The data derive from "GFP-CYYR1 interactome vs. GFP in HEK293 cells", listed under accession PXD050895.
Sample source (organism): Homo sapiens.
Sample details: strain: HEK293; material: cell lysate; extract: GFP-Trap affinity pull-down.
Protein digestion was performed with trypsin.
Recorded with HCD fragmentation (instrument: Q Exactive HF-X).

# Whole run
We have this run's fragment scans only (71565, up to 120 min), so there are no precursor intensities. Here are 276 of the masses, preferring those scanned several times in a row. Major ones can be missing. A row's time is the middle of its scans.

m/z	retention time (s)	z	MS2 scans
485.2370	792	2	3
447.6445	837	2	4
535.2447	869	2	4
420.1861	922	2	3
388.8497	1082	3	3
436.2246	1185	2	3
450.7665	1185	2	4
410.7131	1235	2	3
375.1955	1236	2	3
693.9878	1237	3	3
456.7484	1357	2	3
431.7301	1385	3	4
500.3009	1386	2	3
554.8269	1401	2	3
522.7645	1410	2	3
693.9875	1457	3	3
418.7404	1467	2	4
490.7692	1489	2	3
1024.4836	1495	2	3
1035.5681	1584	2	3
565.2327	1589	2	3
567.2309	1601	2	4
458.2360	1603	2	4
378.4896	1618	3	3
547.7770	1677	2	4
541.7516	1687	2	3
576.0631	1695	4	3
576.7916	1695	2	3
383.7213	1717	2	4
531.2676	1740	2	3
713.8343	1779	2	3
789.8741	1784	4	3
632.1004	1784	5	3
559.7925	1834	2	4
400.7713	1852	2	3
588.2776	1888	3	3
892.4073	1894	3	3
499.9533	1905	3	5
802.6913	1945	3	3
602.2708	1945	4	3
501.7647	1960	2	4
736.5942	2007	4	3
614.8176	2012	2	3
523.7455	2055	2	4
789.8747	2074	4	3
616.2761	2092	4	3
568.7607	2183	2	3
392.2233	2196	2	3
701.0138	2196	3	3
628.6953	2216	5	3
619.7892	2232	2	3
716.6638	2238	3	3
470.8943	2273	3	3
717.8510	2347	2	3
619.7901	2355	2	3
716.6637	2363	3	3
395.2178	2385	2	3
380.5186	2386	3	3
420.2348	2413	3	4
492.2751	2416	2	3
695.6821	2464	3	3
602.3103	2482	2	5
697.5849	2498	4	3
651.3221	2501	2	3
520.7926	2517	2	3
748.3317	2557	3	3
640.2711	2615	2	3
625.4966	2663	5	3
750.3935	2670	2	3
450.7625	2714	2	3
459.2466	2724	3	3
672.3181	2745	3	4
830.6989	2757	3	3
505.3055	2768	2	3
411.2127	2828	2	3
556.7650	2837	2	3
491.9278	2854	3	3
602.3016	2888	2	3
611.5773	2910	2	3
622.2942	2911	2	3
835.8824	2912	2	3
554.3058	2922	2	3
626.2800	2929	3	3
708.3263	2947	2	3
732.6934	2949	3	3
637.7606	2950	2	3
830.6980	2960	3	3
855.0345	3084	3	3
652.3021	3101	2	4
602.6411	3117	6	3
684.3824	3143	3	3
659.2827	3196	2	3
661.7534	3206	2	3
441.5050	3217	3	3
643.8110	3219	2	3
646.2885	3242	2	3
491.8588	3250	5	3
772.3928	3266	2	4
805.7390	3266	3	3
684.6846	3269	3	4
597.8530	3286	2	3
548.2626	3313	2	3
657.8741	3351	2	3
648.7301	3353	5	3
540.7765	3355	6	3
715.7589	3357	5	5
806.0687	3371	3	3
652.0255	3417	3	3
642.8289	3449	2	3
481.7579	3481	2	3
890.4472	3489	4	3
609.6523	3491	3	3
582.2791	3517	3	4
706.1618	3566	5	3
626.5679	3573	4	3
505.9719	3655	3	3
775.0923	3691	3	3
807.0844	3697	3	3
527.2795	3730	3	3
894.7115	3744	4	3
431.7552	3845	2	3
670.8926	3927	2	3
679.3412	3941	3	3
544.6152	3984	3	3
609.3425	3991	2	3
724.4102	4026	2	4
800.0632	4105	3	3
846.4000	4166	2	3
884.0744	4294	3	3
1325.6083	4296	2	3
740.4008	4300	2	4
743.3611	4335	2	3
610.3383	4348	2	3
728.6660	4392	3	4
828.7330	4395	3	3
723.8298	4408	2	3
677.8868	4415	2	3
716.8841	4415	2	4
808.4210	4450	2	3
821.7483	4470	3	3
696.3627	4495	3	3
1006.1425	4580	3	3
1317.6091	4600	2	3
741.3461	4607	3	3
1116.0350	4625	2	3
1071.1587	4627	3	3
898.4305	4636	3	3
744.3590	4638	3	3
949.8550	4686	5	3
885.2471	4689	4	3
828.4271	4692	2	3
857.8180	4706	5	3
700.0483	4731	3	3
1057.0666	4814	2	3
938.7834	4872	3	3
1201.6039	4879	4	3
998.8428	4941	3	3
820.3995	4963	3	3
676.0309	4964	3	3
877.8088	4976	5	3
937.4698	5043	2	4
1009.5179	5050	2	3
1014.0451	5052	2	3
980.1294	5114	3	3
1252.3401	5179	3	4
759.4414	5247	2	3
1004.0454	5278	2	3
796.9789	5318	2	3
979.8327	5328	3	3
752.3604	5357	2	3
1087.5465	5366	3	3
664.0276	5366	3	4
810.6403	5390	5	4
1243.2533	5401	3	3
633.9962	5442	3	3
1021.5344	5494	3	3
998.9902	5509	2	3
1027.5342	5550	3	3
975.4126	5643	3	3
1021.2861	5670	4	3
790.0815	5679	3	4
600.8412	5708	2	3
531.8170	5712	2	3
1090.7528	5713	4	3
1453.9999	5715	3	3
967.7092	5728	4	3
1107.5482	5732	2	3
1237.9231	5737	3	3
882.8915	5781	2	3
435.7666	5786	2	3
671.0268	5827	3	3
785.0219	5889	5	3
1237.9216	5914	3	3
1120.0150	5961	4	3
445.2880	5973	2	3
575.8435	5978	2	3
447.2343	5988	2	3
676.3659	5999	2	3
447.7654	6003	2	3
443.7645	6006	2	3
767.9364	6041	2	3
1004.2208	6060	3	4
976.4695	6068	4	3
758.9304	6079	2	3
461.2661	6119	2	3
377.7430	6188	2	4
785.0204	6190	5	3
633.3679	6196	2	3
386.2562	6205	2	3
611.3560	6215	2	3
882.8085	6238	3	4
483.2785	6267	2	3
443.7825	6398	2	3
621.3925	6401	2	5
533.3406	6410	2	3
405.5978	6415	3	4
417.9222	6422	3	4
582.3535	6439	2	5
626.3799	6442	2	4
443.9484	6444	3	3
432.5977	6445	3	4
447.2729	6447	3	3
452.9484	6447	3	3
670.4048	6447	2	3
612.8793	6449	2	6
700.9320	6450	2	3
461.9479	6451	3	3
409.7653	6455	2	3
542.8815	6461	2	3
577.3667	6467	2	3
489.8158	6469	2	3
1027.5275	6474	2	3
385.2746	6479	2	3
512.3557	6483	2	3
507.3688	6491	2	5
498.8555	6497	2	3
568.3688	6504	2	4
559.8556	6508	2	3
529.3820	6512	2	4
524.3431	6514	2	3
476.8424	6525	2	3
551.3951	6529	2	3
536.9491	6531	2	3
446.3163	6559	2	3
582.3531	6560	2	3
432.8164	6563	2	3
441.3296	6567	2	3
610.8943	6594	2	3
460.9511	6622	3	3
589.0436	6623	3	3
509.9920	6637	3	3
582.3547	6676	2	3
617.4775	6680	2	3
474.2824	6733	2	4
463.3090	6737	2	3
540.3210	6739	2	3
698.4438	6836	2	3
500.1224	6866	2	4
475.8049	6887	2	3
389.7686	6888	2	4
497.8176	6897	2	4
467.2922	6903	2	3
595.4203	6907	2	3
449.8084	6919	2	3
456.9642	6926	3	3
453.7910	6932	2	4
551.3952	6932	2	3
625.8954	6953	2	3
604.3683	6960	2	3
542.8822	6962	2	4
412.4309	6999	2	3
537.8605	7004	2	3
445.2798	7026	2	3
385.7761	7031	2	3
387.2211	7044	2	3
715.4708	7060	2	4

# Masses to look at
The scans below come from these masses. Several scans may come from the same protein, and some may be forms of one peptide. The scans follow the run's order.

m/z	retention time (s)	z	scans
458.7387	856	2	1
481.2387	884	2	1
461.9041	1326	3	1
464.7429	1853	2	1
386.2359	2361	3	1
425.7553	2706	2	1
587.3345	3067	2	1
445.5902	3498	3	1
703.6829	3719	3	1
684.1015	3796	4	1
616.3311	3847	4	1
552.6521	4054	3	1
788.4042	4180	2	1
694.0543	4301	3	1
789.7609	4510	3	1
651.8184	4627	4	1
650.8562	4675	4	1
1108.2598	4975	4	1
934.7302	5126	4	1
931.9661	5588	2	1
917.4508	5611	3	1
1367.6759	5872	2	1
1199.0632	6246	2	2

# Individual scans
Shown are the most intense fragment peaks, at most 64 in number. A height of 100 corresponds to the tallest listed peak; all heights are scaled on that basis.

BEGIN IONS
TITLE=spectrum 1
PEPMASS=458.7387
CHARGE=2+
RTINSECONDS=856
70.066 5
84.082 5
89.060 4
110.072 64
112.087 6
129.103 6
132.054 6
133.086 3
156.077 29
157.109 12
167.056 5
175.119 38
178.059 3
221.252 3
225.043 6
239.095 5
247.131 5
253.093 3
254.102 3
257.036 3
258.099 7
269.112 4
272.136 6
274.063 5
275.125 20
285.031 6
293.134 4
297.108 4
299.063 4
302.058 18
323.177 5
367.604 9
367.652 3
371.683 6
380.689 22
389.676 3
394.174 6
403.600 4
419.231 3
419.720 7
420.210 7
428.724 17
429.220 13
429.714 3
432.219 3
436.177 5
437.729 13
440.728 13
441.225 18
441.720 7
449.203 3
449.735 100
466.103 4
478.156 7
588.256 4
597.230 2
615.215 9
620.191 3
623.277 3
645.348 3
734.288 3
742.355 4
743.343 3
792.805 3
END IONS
Fragment assignments: 112.087 imm(R-NH3), 157.109 y1-H2O, 175.119 y1, 272.136 b2, 323.177 y5++, 371.683 b6++, 380.689 y6++, 432.219 y3, 449.735 precursor-H2O++, 645.348 y5, 742.355 b6, 743.343 y6-NH3
Plausible peptides:
* RDGRQER [fairly confident, 85%]
Source protein: Ribonucleoside-diphosphate reductase large subunit (RRM1, P23921)

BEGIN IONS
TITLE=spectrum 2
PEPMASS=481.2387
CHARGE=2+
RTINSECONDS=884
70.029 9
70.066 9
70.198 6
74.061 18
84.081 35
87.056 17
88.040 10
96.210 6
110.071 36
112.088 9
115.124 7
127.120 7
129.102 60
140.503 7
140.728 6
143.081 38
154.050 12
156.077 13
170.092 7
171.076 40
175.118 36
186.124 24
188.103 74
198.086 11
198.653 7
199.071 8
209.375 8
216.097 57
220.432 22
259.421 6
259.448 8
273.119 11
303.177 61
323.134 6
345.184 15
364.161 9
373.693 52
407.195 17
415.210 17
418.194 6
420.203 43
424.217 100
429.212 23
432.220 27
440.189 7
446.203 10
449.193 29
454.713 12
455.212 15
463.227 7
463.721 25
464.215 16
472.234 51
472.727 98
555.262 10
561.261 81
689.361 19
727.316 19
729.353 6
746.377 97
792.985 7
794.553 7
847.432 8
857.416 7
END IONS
Fragment assignments: 74.061 imm(T), 84.081 imm(K-NH3), 87.056 a1, 112.088 imm(R-NH3), 175.118 y1, 186.124 int(GK), 188.103 a2, 198.086 b2-H2O, 199.071 b2-NH3, 216.097 b2, 273.119 b3, 303.177 y2, 345.184 y5++, 373.693 y6++, 415.210 y7-H2O++, 424.217 y7++, 432.220 y3, 472.234 precursor-H2O++, 472.727 precursor-NH3++, 561.261 y4, 689.361 y5, 729.353 y6-NH3, 746.377 y6, 847.432 y7
Plausible peptides:
* NTGKEEQR [confident, 99%]
Source protein: Ribonucleoside-diphosphate reductase large subunit (RRM1, P23921)

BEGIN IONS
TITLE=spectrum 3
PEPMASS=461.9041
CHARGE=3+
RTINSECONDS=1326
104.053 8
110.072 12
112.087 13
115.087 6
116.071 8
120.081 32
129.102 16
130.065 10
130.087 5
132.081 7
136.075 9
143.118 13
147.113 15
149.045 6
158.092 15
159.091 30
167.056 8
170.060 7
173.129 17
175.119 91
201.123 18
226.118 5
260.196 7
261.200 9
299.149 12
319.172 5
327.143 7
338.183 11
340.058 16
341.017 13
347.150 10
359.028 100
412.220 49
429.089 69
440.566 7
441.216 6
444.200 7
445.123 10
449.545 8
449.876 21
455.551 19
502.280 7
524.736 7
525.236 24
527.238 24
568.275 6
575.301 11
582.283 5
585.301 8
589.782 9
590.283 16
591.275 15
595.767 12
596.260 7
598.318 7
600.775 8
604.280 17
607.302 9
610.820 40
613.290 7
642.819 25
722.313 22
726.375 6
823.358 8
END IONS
Fragment assignments: 104.053 imm(M), 110.072 imm(H), 112.087 imm(R-NH3), 143.118 a2, 158.092 y1-NH3, 175.119 y1, 502.280 y4-CH4SO, 575.301 y9-CH4SO++, 607.302 y9++, 610.820 y10-CH4SO++, 642.819 y10++
Plausible peptides:
* VAERPQHM(+15.99)LMR [leaning, 65%]
* VAERPQHMLM(+15.99)R [doubtful, 20%]
Source protein: Ribonucleoside-diphosphate reductase large subunit (RRM1, P23921)

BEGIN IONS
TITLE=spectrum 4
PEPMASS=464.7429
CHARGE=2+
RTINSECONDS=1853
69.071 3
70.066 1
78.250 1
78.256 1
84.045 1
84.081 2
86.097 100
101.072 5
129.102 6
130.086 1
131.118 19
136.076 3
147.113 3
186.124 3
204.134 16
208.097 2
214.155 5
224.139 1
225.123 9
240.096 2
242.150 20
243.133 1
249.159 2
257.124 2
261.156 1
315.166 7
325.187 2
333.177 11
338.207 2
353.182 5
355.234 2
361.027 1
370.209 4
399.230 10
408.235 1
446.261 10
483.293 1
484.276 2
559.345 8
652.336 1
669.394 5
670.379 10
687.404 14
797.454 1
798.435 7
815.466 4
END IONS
Fragment assignments: none made
Plausible peptides: not identified
Several fragments fit a peptide of similar m/z: IQQIIEGK (2+, m/z 464.78): 147.113 y1, 204.134 y2, 242.150 b2, 333.177 y3, 370.209 b3, 446.261 y4, 483.293 b4, 559.345 y5, 687.404 y6, 815.466 y7

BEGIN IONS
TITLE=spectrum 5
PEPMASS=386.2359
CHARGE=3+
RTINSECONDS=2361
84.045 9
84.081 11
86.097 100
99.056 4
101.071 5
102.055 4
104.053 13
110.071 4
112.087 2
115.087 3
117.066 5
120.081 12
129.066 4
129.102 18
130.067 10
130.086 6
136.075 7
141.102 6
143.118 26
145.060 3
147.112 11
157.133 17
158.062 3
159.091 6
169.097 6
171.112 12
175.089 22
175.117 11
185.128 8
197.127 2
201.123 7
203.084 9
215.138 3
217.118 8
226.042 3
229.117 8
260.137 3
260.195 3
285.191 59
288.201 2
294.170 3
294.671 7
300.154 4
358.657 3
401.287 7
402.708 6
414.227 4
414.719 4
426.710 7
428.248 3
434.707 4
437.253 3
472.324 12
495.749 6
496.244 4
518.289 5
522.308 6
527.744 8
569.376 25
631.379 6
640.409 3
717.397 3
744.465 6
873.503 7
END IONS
Fragment assignments: 84.045 imm(E-H2O), 84.081 imm(K-NH3), 86.097 imm(L/I), 102.055 imm(E), 129.102 y1-H2O, 130.067 y2-NH3++, 130.086 y1-NH3, 147.112 y1, 157.133 a2, 185.128 b2, 300.154 int(AVE), 428.248 y7-H2O++, 437.253 y7++, 518.289 y4, 522.308 y9++, 631.379 y5, 744.465 y6, 873.503 y7
Plausible peptides:
* LAVEILNKEK [confident, 99%]
Source protein: Interferon-induced, double-stranded RNA-activated protein kinase (EIF2AK2, P19525)

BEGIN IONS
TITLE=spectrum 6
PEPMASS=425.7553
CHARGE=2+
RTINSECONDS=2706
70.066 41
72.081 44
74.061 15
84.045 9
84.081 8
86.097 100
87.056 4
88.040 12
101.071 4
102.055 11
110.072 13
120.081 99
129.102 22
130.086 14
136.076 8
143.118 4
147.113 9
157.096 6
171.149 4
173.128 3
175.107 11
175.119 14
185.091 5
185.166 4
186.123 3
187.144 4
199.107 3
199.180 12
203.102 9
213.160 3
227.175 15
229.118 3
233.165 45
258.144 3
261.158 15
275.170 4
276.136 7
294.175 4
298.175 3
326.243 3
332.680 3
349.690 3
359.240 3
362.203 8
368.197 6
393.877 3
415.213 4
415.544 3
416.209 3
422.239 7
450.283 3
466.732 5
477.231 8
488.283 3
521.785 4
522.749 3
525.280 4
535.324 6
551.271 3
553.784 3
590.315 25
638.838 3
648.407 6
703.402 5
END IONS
Fragment assignments: 74.061 a1, 84.045 imm(Q-NH3), 84.081 imm(K-NH3), 86.097 imm(L/I), 101.071 imm(Q), 120.081 imm(F), 129.102 y1-H2O, 130.086 y1-NH3, 147.113 y1, 175.107 a2, 185.091 b2-H2O, 199.180 int(LL-CO), 203.102 b2, 227.175 int(LL), 233.165 int(LF-CO), 258.144 y2-NH3, 261.158 int(LF), 275.170 y2, 276.136 int(FQ), 298.175 b3-H2O, 422.239 y3, 535.324 y4, 648.407 y5
Plausible peptides:
* TTLLFQK [confident, 99%]
Source protein: Proto-oncogene c-Rel (REL, Q04864)

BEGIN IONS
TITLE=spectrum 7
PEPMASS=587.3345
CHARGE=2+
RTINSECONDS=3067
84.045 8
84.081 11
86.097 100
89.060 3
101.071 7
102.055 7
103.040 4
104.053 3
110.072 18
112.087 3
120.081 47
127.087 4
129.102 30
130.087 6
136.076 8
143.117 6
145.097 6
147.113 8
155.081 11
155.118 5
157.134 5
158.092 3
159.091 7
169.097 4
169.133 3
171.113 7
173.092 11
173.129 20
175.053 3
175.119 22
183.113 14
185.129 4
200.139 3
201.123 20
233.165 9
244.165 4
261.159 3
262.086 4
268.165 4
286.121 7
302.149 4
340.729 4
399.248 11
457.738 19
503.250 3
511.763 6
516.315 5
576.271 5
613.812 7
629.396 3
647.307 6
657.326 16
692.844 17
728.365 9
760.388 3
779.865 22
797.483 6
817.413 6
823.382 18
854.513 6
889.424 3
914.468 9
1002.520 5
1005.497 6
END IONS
Fragment assignments: 84.045 imm(Q-NH3), 84.081 imm(K-NH3), 86.097 imm(L/I), 101.071 imm(Q), 120.081 imm(F), 129.102 y1-H2O, 130.087 y1-NH3, 145.097 a2, 147.113 y1, 155.081 b2-H2O, 173.092 b2, 302.149 b3-H2O, 399.248 y8++, 516.315 y5, 629.396 y6, 797.483 y8, 854.513 y9
Plausible peptides:
* ATFGPAIAAVQK [confident, 99%]
Source protein: Putative ATP-dependent DNA helicase DDX12 (DDX12P, Q92771) (or a close relative)

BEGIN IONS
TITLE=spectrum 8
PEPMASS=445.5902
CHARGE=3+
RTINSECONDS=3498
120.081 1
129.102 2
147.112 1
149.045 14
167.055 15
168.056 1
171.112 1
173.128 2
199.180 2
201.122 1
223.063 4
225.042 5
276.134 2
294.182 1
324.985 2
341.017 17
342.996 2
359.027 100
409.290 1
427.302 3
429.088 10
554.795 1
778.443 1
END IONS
Fragment assignments: 120.081 imm(F), 129.102 y1-H2O, 147.112 y1, 199.180 a2, 294.182 y2, 554.795 y9++
Plausible peptides:
* LLSLLEKDEFK [fairly confident, 90%]
Source protein: Sepiapterin reductase (SPR, P35270)

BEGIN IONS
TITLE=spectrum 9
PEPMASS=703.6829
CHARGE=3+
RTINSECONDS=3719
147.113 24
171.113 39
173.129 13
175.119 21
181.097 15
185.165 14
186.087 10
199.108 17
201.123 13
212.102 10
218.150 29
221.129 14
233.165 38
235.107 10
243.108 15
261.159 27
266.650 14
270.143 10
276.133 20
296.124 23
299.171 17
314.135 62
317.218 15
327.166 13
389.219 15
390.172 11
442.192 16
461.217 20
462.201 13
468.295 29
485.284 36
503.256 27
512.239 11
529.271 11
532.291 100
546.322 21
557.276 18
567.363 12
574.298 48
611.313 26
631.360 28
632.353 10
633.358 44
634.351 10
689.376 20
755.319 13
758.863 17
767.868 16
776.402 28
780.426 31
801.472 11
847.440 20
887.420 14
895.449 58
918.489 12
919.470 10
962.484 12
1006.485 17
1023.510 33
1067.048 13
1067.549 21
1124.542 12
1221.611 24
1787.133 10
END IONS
Fragment assignments: 175.119 y1, 212.102 b3-H2O, 266.650 y4++, 462.201 b5-H2O, 468.295 y4-CH4SO, 532.291 y4, 567.363 y5-CH4SO, 631.360 y5, 801.472 y7
Plausible peptides:
* ATGSYIAGTNGNSNGLVPM(+15.99)LR [tentative, 60%]
Source protein: Ribonucleoside-diphosphate reductase large subunit (RRM1, P23921), if the peptide is right

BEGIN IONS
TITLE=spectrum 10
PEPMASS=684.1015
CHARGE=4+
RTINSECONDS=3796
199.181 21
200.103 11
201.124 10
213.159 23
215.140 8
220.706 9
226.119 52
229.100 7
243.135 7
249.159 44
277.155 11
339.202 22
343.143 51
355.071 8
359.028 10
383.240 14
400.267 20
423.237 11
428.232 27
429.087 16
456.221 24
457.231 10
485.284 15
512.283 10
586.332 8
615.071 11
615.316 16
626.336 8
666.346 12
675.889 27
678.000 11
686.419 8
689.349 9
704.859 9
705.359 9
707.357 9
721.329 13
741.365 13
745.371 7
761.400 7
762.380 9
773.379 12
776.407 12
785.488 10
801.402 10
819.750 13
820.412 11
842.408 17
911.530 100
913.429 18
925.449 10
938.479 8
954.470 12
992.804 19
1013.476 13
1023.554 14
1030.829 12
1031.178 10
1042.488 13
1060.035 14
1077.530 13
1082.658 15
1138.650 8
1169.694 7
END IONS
Fragment assignments: 249.159 a2, 277.155 b2, 457.231 y8++, 615.071 y21++++, 615.316 y21++++ isotope, 626.336 y5, 741.365 y6, 819.750 y21+++, 820.412 y14-NH3++, 842.408 y7, 1042.488 y9, 1060.035 y18++
Plausible peptides:
* IYPQIPDHLKEPFLEATDNSHLR [fairly confident, 90%]
Source protein: Squalene monooxygenase (SQLE, Q14534)

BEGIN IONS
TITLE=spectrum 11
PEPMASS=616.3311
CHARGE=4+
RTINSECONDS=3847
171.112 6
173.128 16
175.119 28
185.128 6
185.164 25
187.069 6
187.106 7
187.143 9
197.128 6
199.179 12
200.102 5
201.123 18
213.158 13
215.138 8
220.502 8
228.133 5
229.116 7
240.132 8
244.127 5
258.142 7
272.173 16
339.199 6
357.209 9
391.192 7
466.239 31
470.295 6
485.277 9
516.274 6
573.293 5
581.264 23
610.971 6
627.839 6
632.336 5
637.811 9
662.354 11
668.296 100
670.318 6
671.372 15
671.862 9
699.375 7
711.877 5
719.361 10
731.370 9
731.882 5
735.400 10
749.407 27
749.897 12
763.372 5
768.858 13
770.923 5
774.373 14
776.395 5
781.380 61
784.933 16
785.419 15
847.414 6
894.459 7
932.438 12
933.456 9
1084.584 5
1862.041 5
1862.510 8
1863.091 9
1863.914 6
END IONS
Fragment assignments: 171.112 int(GI), 173.128 int(IS-CO), 175.119 y1, 185.128 int(AI), 185.164 a2, 187.069 int(EG), 187.106 int(SV), 201.123 int(IS), 213.158 b2, 228.133 int(VGA), 229.116 int(EV), 240.132 int(KE-H2O), 244.127 int(SVG), 258.142 int(KE), 339.199 int(VKE-H2O), 357.209 int(VKE), 391.192 y6++, 466.239 y3, 470.295 b4, 581.264 y4, 662.354 b12-H2O++, 668.296 y5, 749.407 b14++, 763.372 y6-H2O, 781.380 y6, 784.933 b15++, 894.459 y7, 1084.584 b9
Plausible peptides:
* LVKEKEEVEGISVGAILSDYQR [confident, 99%]
Source protein: Diphthine--ammonia ligase (DPH6, Q7L8W6)

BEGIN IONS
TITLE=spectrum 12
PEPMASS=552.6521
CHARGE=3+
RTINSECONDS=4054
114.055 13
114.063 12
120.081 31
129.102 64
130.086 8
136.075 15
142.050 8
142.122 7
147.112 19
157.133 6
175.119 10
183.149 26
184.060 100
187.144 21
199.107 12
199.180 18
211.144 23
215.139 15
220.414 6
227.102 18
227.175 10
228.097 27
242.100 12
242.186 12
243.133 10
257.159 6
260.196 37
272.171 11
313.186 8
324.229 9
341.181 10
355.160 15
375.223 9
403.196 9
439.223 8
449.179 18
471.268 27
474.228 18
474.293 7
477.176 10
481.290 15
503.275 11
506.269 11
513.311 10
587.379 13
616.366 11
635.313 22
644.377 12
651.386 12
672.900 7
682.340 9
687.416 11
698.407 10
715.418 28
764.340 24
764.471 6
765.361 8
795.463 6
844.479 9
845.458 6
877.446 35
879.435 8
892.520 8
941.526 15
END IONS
Fragment assignments: 120.081 imm(F), 129.102 y1-H2O, 130.086 y1-NH3, 147.112 y1, 242.186 b2, 260.196 y2, 355.160 int(PEQ), 375.223 y3, 403.196 int(PTFG), 471.268 y8++, 474.293 y4, 587.379 y5, 644.377 b6, 682.340 int(PEQLVD), 687.416 a7, 698.407 y6-NH3, 715.418 b7, 844.479 y7, 941.526 b9
Plausible peptides:
* KLPTFGAPEQLVDLK [confident, 99%]
Source protein: E3 ubiquitin/ISG15 ligase TRIM25 (TRIM25, Q14258)

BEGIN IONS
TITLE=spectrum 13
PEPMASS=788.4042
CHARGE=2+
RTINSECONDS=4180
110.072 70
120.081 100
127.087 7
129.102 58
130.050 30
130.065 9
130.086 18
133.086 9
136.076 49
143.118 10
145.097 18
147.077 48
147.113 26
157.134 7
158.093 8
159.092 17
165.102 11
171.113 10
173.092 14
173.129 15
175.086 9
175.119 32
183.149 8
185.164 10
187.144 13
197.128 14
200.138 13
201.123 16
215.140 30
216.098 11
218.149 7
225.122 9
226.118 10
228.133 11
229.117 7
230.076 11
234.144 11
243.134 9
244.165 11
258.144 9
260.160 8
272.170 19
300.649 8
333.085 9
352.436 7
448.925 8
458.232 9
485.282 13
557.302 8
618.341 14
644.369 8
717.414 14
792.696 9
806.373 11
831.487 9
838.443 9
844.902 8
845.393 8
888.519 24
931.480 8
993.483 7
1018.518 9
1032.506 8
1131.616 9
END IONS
Fragment assignments: 129.102 y1-H2O, 130.086 y1-NH3, 147.113 y1, 215.140 a2, 225.122 b2-H2O, 234.144 y2, 243.134 b2, 831.487 y8, 888.519 y9
Plausible peptides:
* EINDCIGGTVLNISK [fairly confident, 90%]
Source protein: Ribosomal L1 domain-containing protein 1 (RSL1D1, O76021)

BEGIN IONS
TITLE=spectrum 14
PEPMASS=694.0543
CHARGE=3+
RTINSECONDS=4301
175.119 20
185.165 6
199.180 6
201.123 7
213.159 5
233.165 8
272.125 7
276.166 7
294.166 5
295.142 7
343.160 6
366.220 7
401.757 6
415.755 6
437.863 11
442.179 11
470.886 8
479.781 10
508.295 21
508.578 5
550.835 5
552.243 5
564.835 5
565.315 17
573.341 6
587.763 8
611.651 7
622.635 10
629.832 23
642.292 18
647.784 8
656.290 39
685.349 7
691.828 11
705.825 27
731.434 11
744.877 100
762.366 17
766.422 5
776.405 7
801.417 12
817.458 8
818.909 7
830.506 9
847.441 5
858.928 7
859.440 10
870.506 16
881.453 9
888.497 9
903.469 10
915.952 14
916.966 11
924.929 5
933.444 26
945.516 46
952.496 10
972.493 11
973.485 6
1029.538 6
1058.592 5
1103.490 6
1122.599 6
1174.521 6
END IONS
Fragment assignments: 175.119 y1, 294.166 b2, 366.220 b7++, 415.755 b8++, 479.781 b9++, 508.295 b10++, 564.835 b11++, 731.434 b7, 766.422 y6, 817.458 y7-CH4SO, 830.506 b8, 881.453 y7, 888.497 y8-CH4SO, 952.496 y8, 1122.599 y10
Plausible peptides:
* HRPIGIGVQGLADAFILM(+15.99)R [confident, 99%]
Source protein: Ribonucleoside-diphosphate reductase large subunit (RRM1, P23921)

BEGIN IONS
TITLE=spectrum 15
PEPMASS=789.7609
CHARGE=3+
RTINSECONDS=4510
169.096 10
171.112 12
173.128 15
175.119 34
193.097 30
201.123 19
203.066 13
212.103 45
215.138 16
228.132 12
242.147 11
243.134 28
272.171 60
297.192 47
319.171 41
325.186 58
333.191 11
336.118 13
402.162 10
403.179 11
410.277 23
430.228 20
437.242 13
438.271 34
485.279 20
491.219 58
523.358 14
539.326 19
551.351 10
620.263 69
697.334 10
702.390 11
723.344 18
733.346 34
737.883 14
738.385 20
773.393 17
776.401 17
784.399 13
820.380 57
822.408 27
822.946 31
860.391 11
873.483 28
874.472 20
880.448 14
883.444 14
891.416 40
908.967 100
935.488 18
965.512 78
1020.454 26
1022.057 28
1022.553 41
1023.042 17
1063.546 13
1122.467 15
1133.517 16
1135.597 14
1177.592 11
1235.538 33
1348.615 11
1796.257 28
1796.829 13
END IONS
Fragment assignments: 175.119 y1, 212.103 b3, 228.132 int(GGL), 297.192 a4, 325.186 b4, 410.277 a5, 438.271 b5, 485.279 y9-H2O++, 523.358 a6, 551.351 b6, 737.883 y13++, 738.385 y13++ isotope, 822.946 y15++, 880.448 y16++, 908.967 y17++, 965.512 y18++, 1022.057 y19++, 1022.553 y19++ isotope, 1135.597 y22++
Plausible peptides:
* PGGLLLGDVAPNFEANTTVGRIR [fairly confident, 90%]
Source protein: Peroxiredoxin-6 (PRDX6, P30041)
Probable second peptide in the scan: SDVTNQLVDFQWK (2+, m/z 790.39): 203.066 b2, 333.191 y2, 403.179 b4, 723.344 y5, 822.408 y6, 1177.592 y9

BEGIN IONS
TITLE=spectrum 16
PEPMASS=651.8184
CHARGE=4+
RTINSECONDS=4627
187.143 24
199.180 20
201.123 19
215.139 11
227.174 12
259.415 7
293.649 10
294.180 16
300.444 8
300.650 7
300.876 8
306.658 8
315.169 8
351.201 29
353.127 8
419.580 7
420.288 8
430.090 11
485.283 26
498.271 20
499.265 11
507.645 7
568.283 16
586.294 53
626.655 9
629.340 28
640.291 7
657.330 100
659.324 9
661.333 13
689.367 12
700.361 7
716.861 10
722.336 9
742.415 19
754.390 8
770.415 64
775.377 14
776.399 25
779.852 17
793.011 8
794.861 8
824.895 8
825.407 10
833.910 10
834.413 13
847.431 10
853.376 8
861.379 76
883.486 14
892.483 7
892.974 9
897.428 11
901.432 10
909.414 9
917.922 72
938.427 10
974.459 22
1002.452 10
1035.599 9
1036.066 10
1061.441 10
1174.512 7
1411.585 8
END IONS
Fragment assignments: 199.180 int(II-CO), 227.174 int(II), 293.649 b5++, 294.180 y2, 351.201 y3, 498.271 y4, 499.265 b4, 568.283 b5-H2O, 586.294 b5, 657.330 b6, 661.333 y5, 716.861 b12++, 722.336 y11++, 742.415 a7, 770.415 b7, 775.377 y6, 779.852 y12++, 824.895 b14-H2O++, 825.407 b14-NH3++, 833.910 b14++, 834.413 b14++ isotope, 861.379 y13++, 909.414 y14-NH3++, 917.922 y14++, 938.427 y7, 974.459 y15++
Plausible peptides:
* DRLNSAIIYDRDFSYNYFGFK [confident, 99%]
Source protein: Ribonucleoside-diphosphate reductase large subunit (RRM1, P23921)

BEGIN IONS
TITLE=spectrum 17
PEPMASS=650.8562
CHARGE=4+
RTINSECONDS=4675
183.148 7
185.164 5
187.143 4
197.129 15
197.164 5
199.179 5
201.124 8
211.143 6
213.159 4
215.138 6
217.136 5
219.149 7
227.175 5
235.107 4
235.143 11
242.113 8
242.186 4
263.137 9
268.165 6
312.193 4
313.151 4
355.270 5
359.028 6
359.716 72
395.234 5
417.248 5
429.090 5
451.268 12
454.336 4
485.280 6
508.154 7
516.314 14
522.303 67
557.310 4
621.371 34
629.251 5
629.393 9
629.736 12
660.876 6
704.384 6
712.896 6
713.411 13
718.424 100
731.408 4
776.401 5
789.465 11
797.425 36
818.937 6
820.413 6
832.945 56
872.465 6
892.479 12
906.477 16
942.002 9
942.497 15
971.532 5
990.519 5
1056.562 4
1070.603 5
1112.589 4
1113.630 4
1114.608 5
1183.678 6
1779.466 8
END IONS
Fragment assignments: 185.164 int(IV-CO), 197.129 int(PV), 199.179 int(II-CO), 213.159 int(IV), 227.175 int(II), 235.107 int(AY), 242.186 b2, 268.165 int(APV), 355.270 b3, 359.716 y6++, 395.234 y7++, 451.268 y3, 454.336 b4, 522.303 y4, 621.371 y5, 660.876 b12++, 704.384 b13++, 718.424 y6, 731.408 b14-NH3++, 789.465 y7, 797.425 b15++, 832.945 b16++, 872.465 b8, 906.477 b17++, 942.002 b18++, 942.497 b18++ isotope, 971.532 b9, 990.519 b19++, 1070.603 b10, 1183.678 b11
Plausible peptides:
* KIIVDSSEVVIHSADAFAPVAYLR [confident, 99%]
Source protein: Diphthine--ammonia ligase (DPH6, Q7L8W6)

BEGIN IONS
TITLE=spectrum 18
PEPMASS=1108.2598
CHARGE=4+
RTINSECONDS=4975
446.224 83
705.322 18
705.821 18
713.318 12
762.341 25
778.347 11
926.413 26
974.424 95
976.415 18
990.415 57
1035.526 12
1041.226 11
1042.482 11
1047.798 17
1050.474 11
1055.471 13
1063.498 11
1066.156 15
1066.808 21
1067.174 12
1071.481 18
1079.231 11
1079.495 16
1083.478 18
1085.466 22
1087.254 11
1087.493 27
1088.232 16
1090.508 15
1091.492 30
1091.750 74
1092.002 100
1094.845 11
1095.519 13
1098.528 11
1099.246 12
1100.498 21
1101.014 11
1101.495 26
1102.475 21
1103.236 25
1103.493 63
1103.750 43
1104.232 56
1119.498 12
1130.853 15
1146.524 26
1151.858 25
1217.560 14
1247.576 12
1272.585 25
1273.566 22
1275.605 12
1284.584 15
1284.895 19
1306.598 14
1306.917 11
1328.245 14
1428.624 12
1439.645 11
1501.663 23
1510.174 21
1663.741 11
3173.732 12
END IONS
Fragment assignments: none made
Plausible peptides: no peptide assigned

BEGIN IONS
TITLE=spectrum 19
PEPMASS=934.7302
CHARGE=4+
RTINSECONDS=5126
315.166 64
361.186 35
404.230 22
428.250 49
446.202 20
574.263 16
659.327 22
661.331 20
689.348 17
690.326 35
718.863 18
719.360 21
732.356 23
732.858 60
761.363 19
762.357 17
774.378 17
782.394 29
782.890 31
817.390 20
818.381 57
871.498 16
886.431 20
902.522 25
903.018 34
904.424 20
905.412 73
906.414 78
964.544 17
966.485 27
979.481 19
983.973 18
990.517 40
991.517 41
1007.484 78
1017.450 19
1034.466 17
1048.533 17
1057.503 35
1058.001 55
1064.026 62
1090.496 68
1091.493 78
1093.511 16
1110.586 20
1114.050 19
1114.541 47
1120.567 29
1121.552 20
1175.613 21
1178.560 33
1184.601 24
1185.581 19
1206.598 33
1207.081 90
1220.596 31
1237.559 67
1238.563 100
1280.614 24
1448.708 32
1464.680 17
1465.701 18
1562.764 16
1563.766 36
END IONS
Fragment assignments: 315.166 b3, 428.250 b4, 1007.484 y17++, 1064.026 y18++, 1120.567 y19++, 1184.601 y20++, 1562.764 y28++
Plausible peptides:
* NSLLIAPMPTASTAQILGNNESIEPYTSNIYTRR [tentative, 60%]
Source protein: Ribonucleoside-diphosphate reductase large subunit (RRM1, P23921), if the peptide is right

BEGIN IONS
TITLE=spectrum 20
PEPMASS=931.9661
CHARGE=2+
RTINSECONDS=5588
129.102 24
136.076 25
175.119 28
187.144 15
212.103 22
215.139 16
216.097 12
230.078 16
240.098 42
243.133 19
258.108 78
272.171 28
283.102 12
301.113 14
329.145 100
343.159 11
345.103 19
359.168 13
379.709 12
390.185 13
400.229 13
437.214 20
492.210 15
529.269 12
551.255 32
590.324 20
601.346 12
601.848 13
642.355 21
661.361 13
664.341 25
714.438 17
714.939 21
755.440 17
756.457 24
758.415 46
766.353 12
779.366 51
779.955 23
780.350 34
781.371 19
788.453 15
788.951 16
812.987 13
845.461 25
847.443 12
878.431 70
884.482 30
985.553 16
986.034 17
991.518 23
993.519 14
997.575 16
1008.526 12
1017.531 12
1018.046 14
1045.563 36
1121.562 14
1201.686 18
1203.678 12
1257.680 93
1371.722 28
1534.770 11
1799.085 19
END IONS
Fragment assignments: 136.076 imm(Y), 175.119 y1, 216.097 int(SGA), 240.098 b3-H2O, 258.108 b3, 272.171 y2, 329.145 b4, 400.229 y3, 492.210 b5, 529.269 y4, 642.355 y5, 755.440 y6, 884.482 y7, 997.575 y8, 1257.680 y10, 1371.722 y11
Plausible peptides:
* (+42.01)-ASGAYNPYIEIIEQPR [confident, 99%]
Source protein: Proto-oncogene c-Rel (REL, Q04864)

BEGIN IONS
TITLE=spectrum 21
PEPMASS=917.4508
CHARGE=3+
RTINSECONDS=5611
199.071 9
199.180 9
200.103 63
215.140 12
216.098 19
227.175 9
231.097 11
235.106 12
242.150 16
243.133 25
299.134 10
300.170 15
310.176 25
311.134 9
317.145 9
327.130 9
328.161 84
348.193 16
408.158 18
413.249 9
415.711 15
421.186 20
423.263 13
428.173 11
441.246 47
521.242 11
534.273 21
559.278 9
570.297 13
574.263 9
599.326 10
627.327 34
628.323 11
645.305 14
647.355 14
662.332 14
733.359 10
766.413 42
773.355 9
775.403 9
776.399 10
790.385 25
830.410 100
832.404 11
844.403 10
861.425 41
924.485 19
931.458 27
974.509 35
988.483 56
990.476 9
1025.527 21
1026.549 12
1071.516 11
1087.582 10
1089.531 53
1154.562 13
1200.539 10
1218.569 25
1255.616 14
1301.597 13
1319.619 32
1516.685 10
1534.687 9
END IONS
Fragment assignments: 199.180 int(II-CO), 200.103 b2, 215.140 int(IE-CO), 216.098 int(SQ), 227.175 int(II), 231.097 int(TE), 235.106 int(YA), 242.150 int(QL), 243.133 int(IE), 299.134 int(SQT-H2O), 300.170 a3, 310.176 y2, 311.134 b3-NH3, 317.145 int(SQT), 328.161 b3, 348.193 int(YAI), 408.158 int(PYM(+15.99)), 413.249 a4, 415.711 y6++, 421.186 int(WYA), 423.263 y3, 441.246 b4, 521.242 int(PYM(+15.99)L), 534.273 int(LWYA), 570.297 y4, 599.326 a5, 627.327 b5, 733.359 y5, 766.413 y6-CH4SO, 773.355 b6-NH3, 790.385 b6, 830.410 y6, 844.403 b7-NH3, 861.425 b7, 924.485 y8-CH4SO, 931.458 y7, 974.509 b8, 988.483 y8, 1025.527 y9-CH4SO, 1071.516 y9-H2O, 1087.582 b9, 1089.531 y9, 1218.569 y10, 1255.616 y11-CH4SO, 1301.597 y11-H2O, 1319.619 y11, 1516.685 y13-H2O
Plausible peptides:
* AQQLWYAIIESQTETGTPYM(+15.99)LYK [confident, 99%]
Source protein: Ribonucleoside-diphosphate reductase large subunit (RRM1, P23921)

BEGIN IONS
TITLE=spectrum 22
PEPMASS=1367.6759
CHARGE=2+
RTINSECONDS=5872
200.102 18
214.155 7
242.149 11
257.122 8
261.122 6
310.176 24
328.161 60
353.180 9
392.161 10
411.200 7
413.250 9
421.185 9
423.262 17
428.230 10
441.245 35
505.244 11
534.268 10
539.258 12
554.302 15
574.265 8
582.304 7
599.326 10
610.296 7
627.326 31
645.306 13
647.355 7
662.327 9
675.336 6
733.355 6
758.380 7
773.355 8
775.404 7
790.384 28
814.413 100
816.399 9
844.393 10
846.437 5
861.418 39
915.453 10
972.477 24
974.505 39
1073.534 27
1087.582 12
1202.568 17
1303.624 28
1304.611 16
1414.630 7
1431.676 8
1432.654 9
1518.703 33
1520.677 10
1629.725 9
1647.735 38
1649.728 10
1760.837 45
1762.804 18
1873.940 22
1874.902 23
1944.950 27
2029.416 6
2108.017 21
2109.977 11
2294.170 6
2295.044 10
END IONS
Relative to scan 21, the neutral mass is about 15.99 Da lighter. The peaks in common include scan 21's b4, b5, b6, b7, b8, b9, y2 and y3. Moved by the same mass: scan 21's y4 to 554.302, y6 to 814.413, y7 to 915.453, y8 to 972.477, y9 to 1073.534.
Fragment assignments: 200.102 b2, 214.155 int(QL-CO), 242.149 int(QL), 257.122 int(QQ), 261.122 int(PY), 310.176 y2, 328.161 b3, 392.161 int(PYM), 413.250 a4, 421.185 int(WYA), 423.262 y3, 428.230 int(QLW), 441.245 b4, 505.244 int(PYML), 534.268 int(LWYA), 554.302 y4, 599.326 a5, 610.296 b5-NH3, 627.326 b5, 773.355 b6-NH3, 790.384 b6, 814.413 y6, 844.393 b7-NH3, 861.418 b7, 915.453 y7, 972.477 y8, 974.505 b8, 1073.534 y9, 1087.582 b9, 1202.568 y10, 1303.624 y11, 1414.630 y12-NH3, 1431.676 y12, 1518.703 y13, 1629.725 y14-H2O, 1647.735 y14, 1760.837 y15, 1873.940 y16, 1944.950 y17, 2108.017 y18, 2295.044 b20-NH3
Plausible peptides:
* AQQLWYAIIESQTETGTPYMLYK [confident, 99%]
Source protein: Ribonucleoside-diphosphate reductase large subunit (RRM1, P23921)

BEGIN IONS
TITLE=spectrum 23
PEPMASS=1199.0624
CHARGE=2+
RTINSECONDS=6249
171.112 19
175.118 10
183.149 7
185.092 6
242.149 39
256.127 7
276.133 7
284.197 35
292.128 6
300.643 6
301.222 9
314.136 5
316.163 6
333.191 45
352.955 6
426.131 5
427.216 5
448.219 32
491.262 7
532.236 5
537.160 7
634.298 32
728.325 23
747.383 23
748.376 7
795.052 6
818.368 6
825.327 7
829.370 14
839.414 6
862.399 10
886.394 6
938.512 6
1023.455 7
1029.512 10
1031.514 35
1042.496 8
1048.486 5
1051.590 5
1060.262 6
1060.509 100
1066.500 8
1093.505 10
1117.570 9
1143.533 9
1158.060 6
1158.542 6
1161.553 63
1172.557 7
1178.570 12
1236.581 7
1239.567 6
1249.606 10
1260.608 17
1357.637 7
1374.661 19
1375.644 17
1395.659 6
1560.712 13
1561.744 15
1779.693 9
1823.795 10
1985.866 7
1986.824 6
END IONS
Fragment assignments: 171.112 b2, 242.149 int(LQ), 284.197 b3, 292.128 int(QY), 314.136 int(PTD), 316.163 y2-NH3, 333.191 y2, 426.131 int(YDM(+15.99)), 427.216 int(PTDL), 448.219 y3, 634.298 y4, 728.325 int(PTDLWD), 747.383 y5, 862.399 y6, 1023.455 b8, 1042.496 y8-H2O, 1060.509 y8, 1143.533 y9-H2O, 1161.553 y9, 1236.581 b10, 1260.608 y10, 1357.637 y11-NH3, 1374.661 y11, 1985.866 y15
Plausible peptides:
* GILQYDM(+15.99)WNVTPTDLWDWK [confident, 99%]
Source protein: Ribonucleoside-diphosphate reductase large subunit (RRM1, P23921)

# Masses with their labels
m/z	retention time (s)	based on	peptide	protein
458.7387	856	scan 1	RDGRQER	RRM1
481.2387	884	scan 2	NTGKEEQR	RRM1
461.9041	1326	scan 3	VAERPQHM(+15.99)LMR (site uncertain)	RRM1
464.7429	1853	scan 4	unassigned	-
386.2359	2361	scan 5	LAVEILNKEK	EIF2AK2
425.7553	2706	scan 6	TTLLFQK	REL
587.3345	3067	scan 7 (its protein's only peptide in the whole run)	ATFGPAIAAVQK	DDX12P (or a close relative) (rests on one peptide)
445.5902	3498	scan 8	LLSLLEKDEFK	SPR
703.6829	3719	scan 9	ATGSYIAGTNGNSNGLVPM(+15.99)LR (uncertain)	RRM1, if the peptide is right
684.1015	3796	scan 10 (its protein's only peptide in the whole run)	IYPQIPDHLKEPFLEATDNSHLR	SQLE (rests on one peptide)
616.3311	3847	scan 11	LVKEKEEVEGISVGAILSDYQR	DPH6
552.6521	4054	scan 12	KLPTFGAPEQLVDLK	TRIM25
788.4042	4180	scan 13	EINDCIGGTVLNISK	RSL1D1
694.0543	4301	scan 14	HRPIGIGVQGLADAFILM(+15.99)R	RRM1
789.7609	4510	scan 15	PGGLLLGDVAPNFEANTTVGRIR	PRDX6
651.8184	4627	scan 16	DRLNSAIIYDRDFSYNYFGFK	RRM1
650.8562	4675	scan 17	KIIVDSSEVVIHSADAFAPVAYLR	DPH6
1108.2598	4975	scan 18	unassigned	-
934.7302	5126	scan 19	NSLLIAPMPTASTAQILGNNESIEPYTSNIYTRR (uncertain)	RRM1, if the peptide is right
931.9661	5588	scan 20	(+42.01)-ASGAYNPYIEIIEQPR	REL
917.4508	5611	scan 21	AQQLWYAIIESQTETGTPYM(+15.99)LYK	RRM1
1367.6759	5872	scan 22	AQQLWYAIIESQTETGTPYMLYK	RRM1
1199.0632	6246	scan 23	GILQYDM(+15.99)WNVTPTDLWDWK	RRM1

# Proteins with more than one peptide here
- Scans 1, 2, 3, 14, 16, 21, 22 and 23: 7 peptides of Ribonucleoside-diphosphate reductase large subunit (RRM1, P23921). These scans cover residues 6-12, 129-149, 163-173, 317-324, 386-408, 498-516 and 564-582 of its 792 residues. Scans 9 and 19 may belong here too.
- Scans 6 and 20: 2 peptides of Proto-oncogene c-Rel (REL, Q04864). These scans cover residues 2-17 and 296-302 of its 619 residues.
- Scans 11 and 17: 2 peptides of Diphthine--ammonia ligase (DPH6, Q7L8W6). These scans cover residues 102-123 and 218-241 of its 267 residues.